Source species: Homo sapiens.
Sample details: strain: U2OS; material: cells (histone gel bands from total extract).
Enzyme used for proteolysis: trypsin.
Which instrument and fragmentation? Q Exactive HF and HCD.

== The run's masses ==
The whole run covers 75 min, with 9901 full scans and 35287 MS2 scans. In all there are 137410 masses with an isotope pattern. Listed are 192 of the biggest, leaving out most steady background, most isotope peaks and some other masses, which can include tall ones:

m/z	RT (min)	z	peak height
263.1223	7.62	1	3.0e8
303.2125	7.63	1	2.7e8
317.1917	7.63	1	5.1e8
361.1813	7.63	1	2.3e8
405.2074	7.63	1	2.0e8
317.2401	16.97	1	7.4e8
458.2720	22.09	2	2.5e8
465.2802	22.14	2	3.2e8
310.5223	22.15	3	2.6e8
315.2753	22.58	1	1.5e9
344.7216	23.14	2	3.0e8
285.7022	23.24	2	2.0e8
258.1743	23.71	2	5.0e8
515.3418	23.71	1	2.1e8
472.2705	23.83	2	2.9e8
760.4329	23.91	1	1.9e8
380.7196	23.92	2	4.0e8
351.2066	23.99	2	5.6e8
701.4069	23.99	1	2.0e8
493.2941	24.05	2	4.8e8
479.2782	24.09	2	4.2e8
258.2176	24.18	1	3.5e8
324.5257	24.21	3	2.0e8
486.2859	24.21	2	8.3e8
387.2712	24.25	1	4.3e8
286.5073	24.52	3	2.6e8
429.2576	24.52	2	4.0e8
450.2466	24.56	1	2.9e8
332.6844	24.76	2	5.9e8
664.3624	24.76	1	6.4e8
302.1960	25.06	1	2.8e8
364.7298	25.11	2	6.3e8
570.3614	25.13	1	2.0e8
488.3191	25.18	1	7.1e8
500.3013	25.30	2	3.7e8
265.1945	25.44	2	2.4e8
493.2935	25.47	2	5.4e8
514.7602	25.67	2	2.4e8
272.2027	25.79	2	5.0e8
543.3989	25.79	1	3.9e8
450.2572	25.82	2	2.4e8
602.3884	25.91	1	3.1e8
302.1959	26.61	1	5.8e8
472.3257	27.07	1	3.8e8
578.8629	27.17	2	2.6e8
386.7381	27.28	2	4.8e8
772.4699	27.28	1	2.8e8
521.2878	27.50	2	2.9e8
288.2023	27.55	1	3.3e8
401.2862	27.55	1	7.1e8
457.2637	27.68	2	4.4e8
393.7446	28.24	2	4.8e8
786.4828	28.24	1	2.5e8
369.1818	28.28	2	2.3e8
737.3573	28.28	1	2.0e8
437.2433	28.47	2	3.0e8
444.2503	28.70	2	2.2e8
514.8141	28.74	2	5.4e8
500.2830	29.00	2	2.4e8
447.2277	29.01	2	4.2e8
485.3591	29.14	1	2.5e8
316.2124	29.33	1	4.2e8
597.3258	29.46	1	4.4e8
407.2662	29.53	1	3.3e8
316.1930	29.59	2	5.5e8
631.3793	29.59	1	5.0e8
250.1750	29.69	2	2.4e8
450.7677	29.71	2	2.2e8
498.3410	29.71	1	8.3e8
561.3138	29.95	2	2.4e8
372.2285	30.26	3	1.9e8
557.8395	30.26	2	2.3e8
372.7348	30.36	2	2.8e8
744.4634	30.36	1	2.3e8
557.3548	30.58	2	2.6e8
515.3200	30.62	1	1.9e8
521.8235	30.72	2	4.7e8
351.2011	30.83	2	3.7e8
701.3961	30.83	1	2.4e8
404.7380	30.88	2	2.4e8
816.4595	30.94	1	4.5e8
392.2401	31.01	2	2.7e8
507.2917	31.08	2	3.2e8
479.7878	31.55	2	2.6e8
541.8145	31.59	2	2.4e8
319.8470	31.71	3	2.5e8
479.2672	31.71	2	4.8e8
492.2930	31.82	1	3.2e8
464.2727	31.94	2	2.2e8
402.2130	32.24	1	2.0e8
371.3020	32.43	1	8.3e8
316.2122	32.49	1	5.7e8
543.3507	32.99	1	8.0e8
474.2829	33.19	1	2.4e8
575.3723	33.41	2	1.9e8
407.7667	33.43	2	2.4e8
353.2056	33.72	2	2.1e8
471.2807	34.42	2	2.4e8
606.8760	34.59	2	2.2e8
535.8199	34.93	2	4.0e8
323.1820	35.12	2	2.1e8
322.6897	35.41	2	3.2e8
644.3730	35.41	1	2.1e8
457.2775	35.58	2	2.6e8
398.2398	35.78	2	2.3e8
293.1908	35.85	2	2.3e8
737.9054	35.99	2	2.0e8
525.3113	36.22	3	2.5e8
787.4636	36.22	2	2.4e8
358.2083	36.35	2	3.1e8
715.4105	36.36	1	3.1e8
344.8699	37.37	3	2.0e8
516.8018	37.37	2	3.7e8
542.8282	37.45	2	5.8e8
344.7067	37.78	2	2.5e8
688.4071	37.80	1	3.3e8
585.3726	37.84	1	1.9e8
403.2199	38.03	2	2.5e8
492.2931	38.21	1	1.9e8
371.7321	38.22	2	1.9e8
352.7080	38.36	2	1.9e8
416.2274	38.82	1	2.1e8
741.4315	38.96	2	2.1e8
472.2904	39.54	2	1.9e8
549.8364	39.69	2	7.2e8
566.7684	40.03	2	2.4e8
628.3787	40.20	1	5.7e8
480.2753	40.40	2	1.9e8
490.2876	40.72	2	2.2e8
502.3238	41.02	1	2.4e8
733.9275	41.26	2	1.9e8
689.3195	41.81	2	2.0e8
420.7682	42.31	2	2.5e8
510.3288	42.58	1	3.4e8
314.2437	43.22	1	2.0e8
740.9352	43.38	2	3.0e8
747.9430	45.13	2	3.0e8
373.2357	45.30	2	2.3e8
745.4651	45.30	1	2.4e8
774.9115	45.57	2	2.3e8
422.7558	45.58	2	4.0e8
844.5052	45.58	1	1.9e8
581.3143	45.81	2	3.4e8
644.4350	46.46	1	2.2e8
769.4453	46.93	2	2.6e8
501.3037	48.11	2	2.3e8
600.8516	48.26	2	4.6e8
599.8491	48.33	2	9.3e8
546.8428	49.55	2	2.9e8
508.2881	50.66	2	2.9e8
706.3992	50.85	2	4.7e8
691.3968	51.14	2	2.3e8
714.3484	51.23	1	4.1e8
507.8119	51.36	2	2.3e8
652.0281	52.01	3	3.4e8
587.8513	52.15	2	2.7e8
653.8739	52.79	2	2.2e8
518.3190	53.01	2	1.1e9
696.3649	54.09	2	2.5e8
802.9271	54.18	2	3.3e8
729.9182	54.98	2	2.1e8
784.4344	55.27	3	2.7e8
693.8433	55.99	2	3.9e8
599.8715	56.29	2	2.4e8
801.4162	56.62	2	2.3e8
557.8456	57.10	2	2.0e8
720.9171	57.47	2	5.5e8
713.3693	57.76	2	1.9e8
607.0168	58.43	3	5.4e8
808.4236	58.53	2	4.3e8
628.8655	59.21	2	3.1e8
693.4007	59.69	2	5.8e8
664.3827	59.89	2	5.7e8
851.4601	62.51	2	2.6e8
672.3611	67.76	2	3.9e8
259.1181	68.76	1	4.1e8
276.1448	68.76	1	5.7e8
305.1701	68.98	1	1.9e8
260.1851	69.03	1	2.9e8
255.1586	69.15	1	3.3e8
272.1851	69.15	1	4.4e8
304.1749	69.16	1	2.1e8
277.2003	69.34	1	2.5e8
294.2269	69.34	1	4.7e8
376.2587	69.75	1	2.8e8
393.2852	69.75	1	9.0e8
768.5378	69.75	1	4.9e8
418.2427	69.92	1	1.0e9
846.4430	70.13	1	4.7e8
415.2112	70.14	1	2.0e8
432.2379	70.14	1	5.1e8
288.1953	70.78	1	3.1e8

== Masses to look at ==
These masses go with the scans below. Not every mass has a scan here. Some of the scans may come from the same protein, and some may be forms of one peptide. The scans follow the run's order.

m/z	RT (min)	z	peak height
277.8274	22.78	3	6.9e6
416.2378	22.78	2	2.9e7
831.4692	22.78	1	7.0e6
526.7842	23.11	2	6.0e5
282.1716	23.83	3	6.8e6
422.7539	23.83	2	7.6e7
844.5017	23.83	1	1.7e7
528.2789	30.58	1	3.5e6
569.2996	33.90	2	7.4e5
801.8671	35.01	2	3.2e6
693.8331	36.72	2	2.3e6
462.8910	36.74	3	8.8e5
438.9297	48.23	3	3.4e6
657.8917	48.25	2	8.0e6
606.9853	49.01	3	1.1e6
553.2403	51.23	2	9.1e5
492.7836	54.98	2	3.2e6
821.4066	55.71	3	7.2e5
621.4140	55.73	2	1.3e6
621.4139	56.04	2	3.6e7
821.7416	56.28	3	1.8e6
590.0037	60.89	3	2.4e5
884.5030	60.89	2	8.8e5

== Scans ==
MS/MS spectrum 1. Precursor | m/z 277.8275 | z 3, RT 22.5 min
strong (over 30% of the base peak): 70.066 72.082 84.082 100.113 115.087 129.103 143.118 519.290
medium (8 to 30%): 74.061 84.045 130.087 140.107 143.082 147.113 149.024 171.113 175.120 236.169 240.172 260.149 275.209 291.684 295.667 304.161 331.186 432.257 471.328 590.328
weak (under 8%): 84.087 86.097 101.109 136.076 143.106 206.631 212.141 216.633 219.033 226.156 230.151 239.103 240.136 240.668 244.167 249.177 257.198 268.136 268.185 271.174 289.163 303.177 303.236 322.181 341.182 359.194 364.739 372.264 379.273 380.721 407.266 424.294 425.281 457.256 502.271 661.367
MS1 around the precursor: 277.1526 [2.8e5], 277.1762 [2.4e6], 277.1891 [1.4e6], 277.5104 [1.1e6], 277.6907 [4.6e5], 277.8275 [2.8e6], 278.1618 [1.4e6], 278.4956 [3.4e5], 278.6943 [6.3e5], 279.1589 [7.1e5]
What it could be:
- AVAASKER: confident, 99%
From: Histone H1.4 (H1-4, P10412) (or a close relative)
Annotation: y1 = 175.120, y2 = 304.161, y3 = 432.257, y3++ = 216.633, y4 = 519.290, y4++ = 260.149, y5 = 590.328, y5++ = 295.667, y6 = 661.367, y6++ = 331.186, y7++ = 380.721, b2 = 171.113, y6-H2O++ = 322.181, a2 = 143.118, Imm-V = 72.082, Imm-E-H2O = 84.045, Imm-K-NH3 = 84.082, Imm-K = 101.109

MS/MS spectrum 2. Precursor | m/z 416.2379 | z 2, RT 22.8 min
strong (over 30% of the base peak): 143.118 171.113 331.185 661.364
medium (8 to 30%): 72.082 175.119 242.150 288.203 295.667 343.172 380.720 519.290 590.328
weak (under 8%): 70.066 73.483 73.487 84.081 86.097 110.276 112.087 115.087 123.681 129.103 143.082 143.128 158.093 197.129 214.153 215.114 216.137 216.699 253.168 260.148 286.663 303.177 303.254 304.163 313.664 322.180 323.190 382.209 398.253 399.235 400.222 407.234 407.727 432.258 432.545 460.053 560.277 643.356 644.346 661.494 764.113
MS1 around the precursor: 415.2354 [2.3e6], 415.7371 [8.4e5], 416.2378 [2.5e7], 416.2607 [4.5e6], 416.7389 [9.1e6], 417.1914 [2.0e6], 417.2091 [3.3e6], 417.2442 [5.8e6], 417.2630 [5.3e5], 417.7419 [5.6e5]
Same neutral mass as scan 1, at another charge and at about the same time. Shared peaks include that scan's y3, y4, y4++, y5, y5++, y6, y6++ and y7++.
What it could be:
- AVAASKER: confident, 99%
From: Histone H1.4 (H1-4, P10412) (or a close relative)
Annotation: y1 = 175.119, y2 = 304.163, y3 = 432.258, y4 = 519.290, y4++ = 260.148, y5 = 590.328, y5++ = 295.667, y6 = 661.364, y6++ = 331.185, y7++ = 380.720, b2 = 171.113, b3 = 242.150, b5 = 400.222, y1-NH3 = 158.093, y5-H2O++ = 286.663, y6-H2O = 643.356, y6-H2O++ = 322.180, b5-H2O = 382.209, a2 = 143.118, a3 = 214.153, parent-H2O++ = 407.234, parent-NH3++ = 407.727, int(AA-CO) = 115.087, int(AA) = 143.082, int(SK) = 216.137, Imm-V = 72.082, Imm-K-NH3 = 84.081, Imm-R-NH3 = 112.087

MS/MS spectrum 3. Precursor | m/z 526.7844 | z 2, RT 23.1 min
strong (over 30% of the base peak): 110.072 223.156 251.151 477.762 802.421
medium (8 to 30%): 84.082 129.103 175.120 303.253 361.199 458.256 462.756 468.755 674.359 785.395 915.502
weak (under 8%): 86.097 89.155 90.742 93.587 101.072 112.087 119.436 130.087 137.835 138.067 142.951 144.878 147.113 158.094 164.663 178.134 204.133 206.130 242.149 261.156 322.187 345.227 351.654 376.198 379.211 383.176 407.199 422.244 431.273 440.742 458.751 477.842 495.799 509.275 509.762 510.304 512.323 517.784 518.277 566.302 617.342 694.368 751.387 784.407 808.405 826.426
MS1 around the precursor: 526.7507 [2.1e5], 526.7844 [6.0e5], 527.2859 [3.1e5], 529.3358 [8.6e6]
What it could be:
- HLQGGEKQR: confident, 99%
From: Cell cycle and apoptosis regulator protein 2 (CCAR2, Q8N163)
Annotation: y1 = 175.120, y3 = 431.273, y5 = 617.342, y6 = 674.359, y7 = 802.421, y8 = 915.502, y8++ = 458.256, b2 = 251.151, b3 = 379.211, y1-NH3 = 158.094, y7-H2O = 784.407, y7-NH3 = 785.395, b3-H2O = 361.199, a2 = 223.156, parent-H2O++ = 517.784, parent-NH3++ = 518.277, int(LQ) = 242.149, Imm-K-NH3 = 84.082, Imm-L/I = 86.097, Imm-Q = 101.072, Imm-H = 110.072, Imm-R-NH3 = 112.087

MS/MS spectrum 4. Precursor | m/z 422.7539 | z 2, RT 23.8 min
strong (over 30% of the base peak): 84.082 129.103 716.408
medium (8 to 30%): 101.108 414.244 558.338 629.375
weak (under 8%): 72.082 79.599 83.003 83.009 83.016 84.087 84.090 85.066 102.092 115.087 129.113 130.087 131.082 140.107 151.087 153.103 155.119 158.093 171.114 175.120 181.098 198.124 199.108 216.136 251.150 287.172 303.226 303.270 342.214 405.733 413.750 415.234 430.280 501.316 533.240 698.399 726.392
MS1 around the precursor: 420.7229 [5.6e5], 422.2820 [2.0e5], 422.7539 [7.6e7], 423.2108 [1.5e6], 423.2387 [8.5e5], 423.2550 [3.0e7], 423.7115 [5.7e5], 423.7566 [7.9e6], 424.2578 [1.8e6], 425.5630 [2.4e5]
What it could be:
- KSAGAAK(prop)R: fairly confident, 90%
From: Histone H1.4 (H1-4, P10412)
Annotation: y1 = 175.120, y3 = 430.280, y4 = 501.316, y5 = 558.338, y6 = 629.375, y7 = 716.408, b2 = 216.136, b3 = 287.172, b5 = 415.234, y1-NH3 = 158.093, y2-NH3 = 342.214, y7-H2O = 698.399, b2-H2O = 198.124, b2-NH3 = 199.108, a1 = 101.108, parent-H2O++ = 413.750, parent-NH3++ = 414.244, Imm-K-NH3 = 84.082, Imm-R = 129.113

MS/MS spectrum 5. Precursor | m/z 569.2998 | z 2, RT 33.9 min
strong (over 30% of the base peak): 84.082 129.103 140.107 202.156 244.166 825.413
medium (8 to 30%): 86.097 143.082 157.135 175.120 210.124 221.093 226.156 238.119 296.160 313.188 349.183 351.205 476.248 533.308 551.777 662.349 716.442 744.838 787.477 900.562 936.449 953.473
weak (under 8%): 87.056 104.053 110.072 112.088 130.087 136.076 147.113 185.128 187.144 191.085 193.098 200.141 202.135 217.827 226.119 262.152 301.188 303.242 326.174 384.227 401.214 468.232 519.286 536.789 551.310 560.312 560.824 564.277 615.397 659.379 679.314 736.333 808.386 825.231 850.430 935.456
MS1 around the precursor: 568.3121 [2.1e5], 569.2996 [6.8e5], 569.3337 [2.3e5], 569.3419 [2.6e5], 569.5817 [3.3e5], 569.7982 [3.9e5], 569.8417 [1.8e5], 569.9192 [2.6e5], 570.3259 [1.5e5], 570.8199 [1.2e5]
What it could be:
- K(prop)QYEK(prop)SSR: leaning, 80%
- (prop)-KQYEK(prop)SSR: doubtful, 10%
These differ only in where the modification sits.
From: Luc7-like protein 3 (LUC7L3, O95232)
Annotation (top candidate): y1 = 175.120, y2 = 262.152, y3 = 349.183, y4 = 533.308, y5 = 662.349, y6 = 825.413, y7 = 953.473, b2 = 313.188, b3 = 476.248, y6-NH3 = 808.386, y7-H2O = 935.456, y7-NH3 = 936.449, y7-H2O++ = 468.232, b2-NH3 = 296.160, a1 = 157.135, Imm-R-NH3 = 112.088, Imm-Y = 136.076

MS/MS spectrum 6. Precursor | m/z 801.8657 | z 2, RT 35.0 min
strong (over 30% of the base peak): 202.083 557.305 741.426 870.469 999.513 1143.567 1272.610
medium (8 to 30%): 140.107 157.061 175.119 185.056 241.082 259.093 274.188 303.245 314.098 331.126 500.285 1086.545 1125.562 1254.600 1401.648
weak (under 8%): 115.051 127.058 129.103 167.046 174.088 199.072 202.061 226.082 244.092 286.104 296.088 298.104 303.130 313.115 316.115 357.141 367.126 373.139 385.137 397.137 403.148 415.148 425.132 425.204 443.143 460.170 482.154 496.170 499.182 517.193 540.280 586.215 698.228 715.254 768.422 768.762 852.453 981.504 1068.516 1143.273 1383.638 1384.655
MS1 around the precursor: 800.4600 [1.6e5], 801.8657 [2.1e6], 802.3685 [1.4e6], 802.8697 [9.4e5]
What it could be:
- SNEEGSEEK(prop)GPEVR: fairly confident, 90%
From: 14-3-3 protein sigma (SFN, P31947)
Annotation: y1 = 175.119, y2 = 274.188, y4 = 500.285, y5 = 557.305, y6 = 741.426, y7 = 870.469, y8 = 999.513, y9 = 1086.545, y10 = 1143.567, y11 = 1272.610, y12 = 1401.648, b2 = 202.083, b3 = 331.126, b4 = 460.170, b5 = 517.193, y5-NH3 = 540.280, y7-H2O = 852.453, y8-H2O = 981.504, y10-H2O = 1125.562, y11-H2O = 1254.600, y12-H2O = 1383.638, b2-NH3 = 185.056, b3-H2O = 313.115, b3-NH3 = 314.098, b4-NH3 = 443.143, b5-H2O = 499.182, b6-H2O = 586.215, b7-H2O = 715.254, a2 = 174.088, a3 = 303.130, int(NE-H2O) = 226.082, int(EE-H2O) = 241.082, int(NE) = 244.092, int(EE) = 259.093, int(EEG-H2O) = 298.104, int(EEG) = 316.115, int(NEE) = 373.139, int(EEGS) = 403.148

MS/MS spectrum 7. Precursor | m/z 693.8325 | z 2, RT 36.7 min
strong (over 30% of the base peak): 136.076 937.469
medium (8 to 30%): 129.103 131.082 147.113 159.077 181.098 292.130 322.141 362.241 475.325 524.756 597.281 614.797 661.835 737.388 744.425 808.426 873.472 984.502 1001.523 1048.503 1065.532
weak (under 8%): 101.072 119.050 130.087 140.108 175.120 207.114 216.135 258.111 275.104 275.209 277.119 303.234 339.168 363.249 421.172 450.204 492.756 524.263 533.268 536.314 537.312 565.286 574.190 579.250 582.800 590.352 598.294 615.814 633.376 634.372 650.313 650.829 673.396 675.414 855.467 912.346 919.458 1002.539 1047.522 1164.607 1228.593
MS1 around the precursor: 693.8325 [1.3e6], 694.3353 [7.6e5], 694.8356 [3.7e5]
What it could be:
- SAYQEAM(ox)DISKK: confident, 99%
From: 14-3-3 protein sigma (SFN, P31947)
Annotation: y1 = 147.113, y2 = 275.209, y3 = 362.241, y4 = 475.325, y5 = 590.352, y6 = 737.388, y7 = 808.426, y8 = 937.469, y9 = 1065.532, y9++ = 533.268, y10 = 1228.593, y10++ = 614.797, y11++ = 650.313, b2 = 159.077, b3 = 322.141, b4 = 450.204, b8 = 912.346, y1-H2O = 129.103, y1-NH3 = 130.087, y7-CH4SO = 744.425, y8-CH4SO = 873.472, y8-H2O = 919.458, y9-CH4SO = 1001.523, y9-H2O = 1047.522, y9-NH3 = 1048.503, y9-H2O++ = 524.263, y9-NH3++ = 524.756, y10-CH4SO++ = 582.800, a2 = 131.082, parent-CH4SO++ = 661.835, int(SK) = 216.135, int(QE) = 258.111, int(YQ) = 292.130, int(YQE) = 421.172, Imm-Q = 101.072, Imm-Y = 136.076

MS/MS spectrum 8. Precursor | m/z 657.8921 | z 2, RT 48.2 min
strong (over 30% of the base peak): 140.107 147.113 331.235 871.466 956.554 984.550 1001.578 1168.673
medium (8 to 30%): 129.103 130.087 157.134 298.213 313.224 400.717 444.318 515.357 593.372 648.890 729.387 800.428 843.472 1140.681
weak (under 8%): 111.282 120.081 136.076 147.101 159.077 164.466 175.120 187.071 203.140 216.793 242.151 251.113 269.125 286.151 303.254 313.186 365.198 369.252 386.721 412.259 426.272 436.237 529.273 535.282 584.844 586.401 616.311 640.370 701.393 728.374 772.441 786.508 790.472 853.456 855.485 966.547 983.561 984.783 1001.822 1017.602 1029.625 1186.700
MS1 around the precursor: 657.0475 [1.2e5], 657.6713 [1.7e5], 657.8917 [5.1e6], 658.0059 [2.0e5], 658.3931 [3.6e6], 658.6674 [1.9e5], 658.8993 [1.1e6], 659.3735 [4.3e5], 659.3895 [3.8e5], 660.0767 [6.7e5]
What it could be:
- ERSGVSLAALK(prop)K: fairly confident, 90%
From: Histone H1.4 (H1-4, P10412) (or a close relative)
Annotation: y1 = 147.113, y2 = 331.235, y3 = 444.318, y4 = 515.357, y5 = 586.401, y7 = 786.508, y10 = 1029.625, y11++ = 593.372, b2 = 286.151, b5 = 529.273, b6 = 616.311, b7 = 729.387, b7++ = 365.198, b8 = 800.428, b8++ = 400.717, b9 = 871.466, b9++ = 436.237, b10 = 984.550, b11 = 1168.673, b11++ = 584.844, y1-H2O = 129.103, y1-NH3 = 130.087, y2-H2O = 313.224, b2-NH3 = 269.125, b9-H2O = 853.456, b10-H2O = 966.547, a7 = 701.393, a9 = 843.472, a10 = 956.554, a11 = 1140.681, parent-H2O++ = 648.890, int(LK(prop)) = 298.213, int(ALK(prop)) = 369.252

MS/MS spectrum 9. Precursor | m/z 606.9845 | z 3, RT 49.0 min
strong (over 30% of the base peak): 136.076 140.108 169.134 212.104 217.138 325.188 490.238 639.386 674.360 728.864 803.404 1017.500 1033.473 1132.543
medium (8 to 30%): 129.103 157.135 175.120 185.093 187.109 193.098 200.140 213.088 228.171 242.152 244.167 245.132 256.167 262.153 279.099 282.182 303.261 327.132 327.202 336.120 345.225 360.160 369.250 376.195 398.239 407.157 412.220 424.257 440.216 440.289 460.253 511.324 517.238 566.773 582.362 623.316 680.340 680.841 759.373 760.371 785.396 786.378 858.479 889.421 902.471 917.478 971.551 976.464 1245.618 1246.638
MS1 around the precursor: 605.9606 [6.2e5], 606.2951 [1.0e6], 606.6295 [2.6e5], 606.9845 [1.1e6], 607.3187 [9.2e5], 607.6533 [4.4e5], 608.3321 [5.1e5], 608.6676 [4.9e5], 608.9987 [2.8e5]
What it could be:
- K(prop)ALAAAGYDVEK(prop)NNSR: leaning, 75%
- (prop)-KALAAAGYDVEK(prop)NNSR: doubtful, 10%
These differ only in where the modification sits.
From: Histone H1.4 (H1-4, P10412) (or a close relative), if the peptide is right
Annotation (top candidate): y1 = 175.120, y2 = 262.153, y3 = 376.195, y4 = 490.238, y5 = 674.360, y6 = 803.404, y7 = 902.471, y8 = 1017.500, b2 = 256.167, b3 = 369.250, b4 = 440.289, b5 = 511.324, b6 = 582.362, b7 = 639.386, b9 = 917.478, y6-H2O = 785.396, y6-NH3 = 786.378, a1 = 157.135, a2 = 228.171, int(ALAA) = 327.202, int(GYD) = 336.120, int(AGYD) = 407.157, Imm-Y = 136.076

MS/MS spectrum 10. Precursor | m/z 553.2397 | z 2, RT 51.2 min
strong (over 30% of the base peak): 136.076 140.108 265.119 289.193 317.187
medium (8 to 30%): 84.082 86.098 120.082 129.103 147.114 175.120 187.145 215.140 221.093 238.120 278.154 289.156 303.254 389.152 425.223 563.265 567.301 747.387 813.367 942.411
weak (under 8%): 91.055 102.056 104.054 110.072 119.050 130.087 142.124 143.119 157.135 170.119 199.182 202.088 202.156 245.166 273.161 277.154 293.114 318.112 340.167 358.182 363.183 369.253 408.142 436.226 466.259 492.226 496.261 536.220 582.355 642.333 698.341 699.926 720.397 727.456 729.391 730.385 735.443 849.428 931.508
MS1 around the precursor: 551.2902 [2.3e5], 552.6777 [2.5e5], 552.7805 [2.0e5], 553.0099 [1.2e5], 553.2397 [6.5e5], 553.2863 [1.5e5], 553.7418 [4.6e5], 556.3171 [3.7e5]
What it could be:
- YEDMAAFMK: confident, 99%
From: 14-3-3 protein sigma (SFN, P31947)
Annotation: y1 = 147.114, y2 = 278.154, y3 = 425.223, y4 = 496.261, y5 = 567.301, y6 = 698.341, y7 = 813.367, y8 = 942.411, b2 = 293.114, b3 = 408.142, y1-H2O = 129.103, y1-NH3 = 130.087, a2 = 265.119, int(DMA) = 318.112, int(DMAA) = 389.152, Imm-K-NH3 = 84.082, Imm-E = 102.056, Imm-M = 104.054, Imm-F = 120.082, Imm-Y = 136.076

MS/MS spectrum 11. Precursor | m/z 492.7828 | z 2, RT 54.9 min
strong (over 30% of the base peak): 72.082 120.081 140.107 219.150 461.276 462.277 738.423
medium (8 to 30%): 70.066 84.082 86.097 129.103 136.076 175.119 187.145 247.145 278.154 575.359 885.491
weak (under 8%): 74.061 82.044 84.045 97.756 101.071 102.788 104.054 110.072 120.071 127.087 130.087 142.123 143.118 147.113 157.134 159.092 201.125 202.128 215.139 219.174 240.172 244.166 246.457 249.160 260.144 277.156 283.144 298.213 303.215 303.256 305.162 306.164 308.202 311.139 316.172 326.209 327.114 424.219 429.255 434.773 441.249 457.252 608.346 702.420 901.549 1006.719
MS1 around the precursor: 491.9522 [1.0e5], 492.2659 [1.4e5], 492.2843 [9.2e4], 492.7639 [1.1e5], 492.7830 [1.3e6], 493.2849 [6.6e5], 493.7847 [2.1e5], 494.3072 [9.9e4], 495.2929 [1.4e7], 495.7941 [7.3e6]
What it could be:
- VFYLK(prop)MK: fairly confident, 90%
From: 14-3-3 protein sigma (SFN, P31947) (or a close relative)
Annotation: y1 = 147.113, y2 = 278.154, y3 = 462.277, y4 = 575.359, y5 = 738.423, y6 = 885.491, b2 = 247.145, y1-H2O = 129.103, y1-NH3 = 130.087, y2-H2O = 260.144, a2 = 219.150, int(YL-CO) = 249.160, int(YL) = 277.156, int(FY-CO) = 283.144, int(LK(prop)) = 298.213, int(FY) = 311.139, int(K(prop)M) = 316.172, int(LK(prop)M) = 429.255, int(YLK(prop)) = 461.276, int(FYLK(prop)) = 608.346, Imm-V = 72.082, Imm-K-NH3 = 84.082, Imm-L/I = 86.097, Imm-M = 104.054, Imm-F = 120.081, Imm-Y = 136.076

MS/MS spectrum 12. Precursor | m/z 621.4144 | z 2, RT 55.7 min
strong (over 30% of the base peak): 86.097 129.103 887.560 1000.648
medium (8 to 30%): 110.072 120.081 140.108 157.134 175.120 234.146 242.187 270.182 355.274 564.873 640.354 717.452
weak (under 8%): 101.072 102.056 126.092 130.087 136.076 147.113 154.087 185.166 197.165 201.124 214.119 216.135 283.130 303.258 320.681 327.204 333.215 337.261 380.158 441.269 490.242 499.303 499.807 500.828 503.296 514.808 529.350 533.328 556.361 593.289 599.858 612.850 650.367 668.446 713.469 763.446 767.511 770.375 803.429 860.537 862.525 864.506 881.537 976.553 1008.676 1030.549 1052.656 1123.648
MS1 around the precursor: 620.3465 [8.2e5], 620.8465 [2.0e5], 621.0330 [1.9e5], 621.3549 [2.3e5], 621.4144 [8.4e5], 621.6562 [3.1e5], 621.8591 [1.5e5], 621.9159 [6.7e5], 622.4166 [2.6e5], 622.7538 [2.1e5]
What it could be:
- IKLGLK(prop)SLVSK: tentative, 45%
- IKLGIK(prop)SLVSK: tentative, 45%
The sequence fits with Ile and with Leu.
From: Histone H1.4 (H1-4, P10412) (or a close relative)
Annotation (top candidate): y1 = 147.113, y2 = 234.146, y3 = 333.215, y5 = 533.328, y6 = 717.452, y8 = 887.560, y9 = 1000.648, y9++ = 500.828, y10++ = 564.873, b2 = 242.187, b3 = 355.274, b9 = 1008.676, y1-H2O = 129.103, y1-NH3 = 130.087, y2-H2O = 216.135, y10-NH3++ = 556.361, b3-H2O = 337.261, Imm-L/I = 86.097

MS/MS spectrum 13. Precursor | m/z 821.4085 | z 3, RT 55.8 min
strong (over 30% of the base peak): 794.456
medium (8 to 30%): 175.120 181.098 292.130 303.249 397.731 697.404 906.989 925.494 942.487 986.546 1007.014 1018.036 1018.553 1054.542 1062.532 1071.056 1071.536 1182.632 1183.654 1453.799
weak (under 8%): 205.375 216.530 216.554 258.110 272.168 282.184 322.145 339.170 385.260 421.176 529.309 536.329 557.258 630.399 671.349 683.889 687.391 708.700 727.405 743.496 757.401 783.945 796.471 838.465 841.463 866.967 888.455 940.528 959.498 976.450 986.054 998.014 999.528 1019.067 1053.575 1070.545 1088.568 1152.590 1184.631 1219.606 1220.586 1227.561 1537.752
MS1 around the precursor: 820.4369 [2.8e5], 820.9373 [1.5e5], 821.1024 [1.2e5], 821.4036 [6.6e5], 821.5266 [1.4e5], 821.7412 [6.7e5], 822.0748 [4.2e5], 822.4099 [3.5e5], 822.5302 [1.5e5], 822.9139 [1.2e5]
Against scan 7, the neutral mass is about 1075.55 Da heavier. Shared peaks include scan 7's b3. Shifted by that mass, divided by the ion's charge: that scan's y9++ to 1071.056 (y18++ here), y10++ to 1152.590 (y19++ here).
What it could be:
- SAYQEAMDISK(prop)KEMPPTNPIR: leaning, 80%
- SAYQEAMDISKK(prop)EMPPTNPIR: doubtful, 5%
These differ only in where the modification sits.
From: 14-3-3 protein sigma (SFN, P31947)
Annotation (top candidate): y1 = 175.120, y3 = 385.260, y6 = 697.404, y7 = 794.456, y7++ = 397.731, y8 = 925.494, y9 = 1054.542, y10 = 1182.632, y11++ = 683.889, y12 = 1453.799, y12++ = 727.405, y13++ = 783.945, y14++ = 841.463, y15++ = 906.989, y16++ = 942.487, y17++ = 1007.014, y18++ = 1071.056, y19++ = 1152.590, b3 = 322.145, b13 = 1537.752, y17-H2O++ = 998.014, y18-NH3++ = 1062.532, int(QE) = 258.110, int(YQ) = 292.130, int(YQE) = 421.176

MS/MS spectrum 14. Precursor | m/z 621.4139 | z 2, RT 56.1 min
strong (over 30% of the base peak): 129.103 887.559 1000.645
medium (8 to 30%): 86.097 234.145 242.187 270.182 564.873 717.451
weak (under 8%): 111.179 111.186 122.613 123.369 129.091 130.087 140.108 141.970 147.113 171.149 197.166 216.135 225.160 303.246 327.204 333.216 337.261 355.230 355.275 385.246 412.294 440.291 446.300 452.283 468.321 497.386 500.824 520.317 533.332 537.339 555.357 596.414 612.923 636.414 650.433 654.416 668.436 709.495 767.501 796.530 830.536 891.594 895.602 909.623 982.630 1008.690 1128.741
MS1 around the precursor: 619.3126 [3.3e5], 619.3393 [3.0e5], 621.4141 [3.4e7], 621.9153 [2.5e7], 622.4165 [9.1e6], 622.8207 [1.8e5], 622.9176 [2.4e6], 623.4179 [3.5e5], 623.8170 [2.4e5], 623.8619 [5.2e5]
What it could be:
- IKLGLK(prop)SLVSK: tentative, 45%
- IKLGIK(prop)SLVSK: tentative, 45%
The sequence fits with Ile and with Leu.
From: Histone H1.4 (H1-4, P10412) (or a close relative)
Annotation (top candidate): y1 = 147.113, y2 = 234.145, y3 = 333.216, y4 = 446.300, y5 = 533.332, y6 = 717.451, y7 = 830.536, y8 = 887.559, y9 = 1000.645, y9++ = 500.824, y10 = 1128.741, y10++ = 564.873, b2 = 242.187, b3 = 355.275, b4 = 412.294, b6 = 709.495, b7 = 796.530, b8 = 909.623, b9 = 1008.690, y1-H2O = 129.103, y1-NH3 = 130.087, y2-H2O = 216.135, y9-H2O = 982.630, b2-NH3 = 225.160, b3-H2O = 337.261, b8-H2O = 891.594, int(LK(prop)S) = 385.246, int(LGLK(prop)) = 468.321, Imm-L/I = 86.097

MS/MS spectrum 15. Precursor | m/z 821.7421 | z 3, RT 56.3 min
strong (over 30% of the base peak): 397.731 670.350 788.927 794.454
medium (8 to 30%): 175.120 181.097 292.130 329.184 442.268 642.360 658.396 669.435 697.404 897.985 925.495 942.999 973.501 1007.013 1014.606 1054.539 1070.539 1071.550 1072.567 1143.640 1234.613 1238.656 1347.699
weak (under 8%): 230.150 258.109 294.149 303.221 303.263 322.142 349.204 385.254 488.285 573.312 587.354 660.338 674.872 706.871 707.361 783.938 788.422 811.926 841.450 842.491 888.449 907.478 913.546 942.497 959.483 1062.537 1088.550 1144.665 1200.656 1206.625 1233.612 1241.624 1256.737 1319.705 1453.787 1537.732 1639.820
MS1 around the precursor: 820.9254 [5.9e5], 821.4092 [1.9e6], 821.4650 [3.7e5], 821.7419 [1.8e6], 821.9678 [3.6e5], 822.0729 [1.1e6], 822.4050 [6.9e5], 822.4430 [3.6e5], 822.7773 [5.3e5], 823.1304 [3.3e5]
What it could be:
- SAYQEAMDISKK(prop)EMPPTNPIR via the M+1 peak: fairly confident, 85%
From: 14-3-3 protein sigma (SFN, P31947)
Annotation: y1 = 175.120, y3 = 385.254, y6 = 697.404, y6++ = 349.204, y7 = 794.454, y7++ = 397.731, y8 = 925.495, y9 = 1054.539, y10 = 1238.656, y12 = 1453.787, y13++ = 783.938, y14++ = 841.450, y16++ = 942.497, y17++ = 1007.013, b3 = 322.142, b13 = 1537.732, y8-H2O = 907.478, y11-H2O++ = 674.872, y18-NH3++ = 1062.537, a3 = 294.149, int(QE) = 258.109, int(YQ) = 292.130, int(KK(prop)E) = 442.268, int(KK(prop)EM) = 573.312, y16++ isotope = 942.999

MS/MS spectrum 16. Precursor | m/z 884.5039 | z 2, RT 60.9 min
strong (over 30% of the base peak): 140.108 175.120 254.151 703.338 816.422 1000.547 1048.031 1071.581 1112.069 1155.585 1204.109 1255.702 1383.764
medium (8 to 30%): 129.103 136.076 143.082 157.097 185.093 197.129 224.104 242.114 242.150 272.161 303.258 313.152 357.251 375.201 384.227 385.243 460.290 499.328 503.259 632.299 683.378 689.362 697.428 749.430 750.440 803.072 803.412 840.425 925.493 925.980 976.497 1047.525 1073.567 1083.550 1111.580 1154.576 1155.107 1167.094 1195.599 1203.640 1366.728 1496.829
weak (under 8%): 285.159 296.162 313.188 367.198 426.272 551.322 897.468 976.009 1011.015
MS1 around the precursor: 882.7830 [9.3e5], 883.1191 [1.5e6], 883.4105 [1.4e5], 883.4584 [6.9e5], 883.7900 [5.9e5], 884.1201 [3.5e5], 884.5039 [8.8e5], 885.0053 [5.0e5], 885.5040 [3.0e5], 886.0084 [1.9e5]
What it could be:
- ASLIQK(prop)AK(prop)LAEQAER: fairly confident, 90%
From: 14-3-3 protein sigma (SFN, P31947)
Annotation: y1 = 175.120, y3 = 375.201, y4 = 503.259, y5 = 632.299, y6 = 703.338, y7 = 816.422, y8 = 1000.547, y9 = 1071.581, y10 = 1255.702, y11 = 1383.764, y12 = 1496.829, b3 = 272.161, b4 = 385.243, b6 = 697.428, y11-NH3 = 1366.728, y11-H2O++ = 683.378, b3-H2O = 254.151, a4 = 357.251, int(IQ) = 242.150, int(QK(prop)) = 313.188, int(QK(prop)A) = 384.227, int(IQK(prop)) = 426.272

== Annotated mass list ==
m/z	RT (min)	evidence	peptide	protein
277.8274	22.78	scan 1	AVAASKER	H1-4 (or a close relative)
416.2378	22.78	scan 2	AVAASKER	H1-4 (or a close relative)
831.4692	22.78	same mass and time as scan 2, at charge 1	AVAASKER	H1-4 (or a close relative)
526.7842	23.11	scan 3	HLQGGEKQR	CCAR2
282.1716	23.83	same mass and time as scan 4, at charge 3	KSAGAAK(prop)R	H1-4
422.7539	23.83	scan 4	KSAGAAK(prop)R	H1-4
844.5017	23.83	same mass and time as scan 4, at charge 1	KSAGAAK(prop)R	H1-4
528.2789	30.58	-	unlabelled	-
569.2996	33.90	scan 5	K(prop)QYEK(prop)SSR (site uncertain)	LUC7L3
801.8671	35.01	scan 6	SNEEGSEEK(prop)GPEVR	SFN
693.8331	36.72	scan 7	SAYQEAM(ox)DISKK	SFN
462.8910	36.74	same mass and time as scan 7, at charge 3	SAYQEAM(ox)DISKK	SFN
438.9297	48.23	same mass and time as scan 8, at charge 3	ERSGVSLAALK(prop)K	H1-4 (or a close relative)
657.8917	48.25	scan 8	ERSGVSLAALK(prop)K	H1-4 (or a close relative)
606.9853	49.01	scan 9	K(prop)ALAAAGYDVEK(prop)NNSR (uncertain)	H1-4 (or a close relative), if the peptide is right
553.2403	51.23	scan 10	YEDMAAFMK	SFN
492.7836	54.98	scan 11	VFYLK(prop)MK	SFN (or a close relative)
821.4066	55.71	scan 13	SAYQEAMDISK(prop)KEMPPTNPIR (site uncertain)	SFN
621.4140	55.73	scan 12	IKLGLK(prop)SLVSK (I or L uncertain)	H1-4 (or a close relative)
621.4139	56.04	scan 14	IKLGLK(prop)SLVSK (I or L uncertain)	H1-4 (or a close relative)
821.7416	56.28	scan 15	SAYQEAMDISKK(prop)EMPPTNPIR via the M+1 peak	SFN
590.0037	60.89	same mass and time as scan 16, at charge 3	ASLIQK(prop)AK(prop)LAEQAER	SFN
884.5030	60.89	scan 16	ASLIQK(prop)AK(prop)LAEQAER	SFN

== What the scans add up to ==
- Scans 1, 2, 4, 8, 12 and 14: 4 peptides of Histone H1.4 (H1-4, P10412). These scans cover residues 26-33, 47-64 and 80-90 of its 219 residues. 3 of the peptides could also come from a close relative. Scan 9 may belong here too.
- Scans 6, 7, 10, 11, 13, 15 and 16: 6 peptides of 14-3-3 protein sigma (SFN, P31947). These scans cover residues 4-27, 69-82, 118-124 and 149-169 of its 248 residues. 1 of the peptides could also come from a close relative.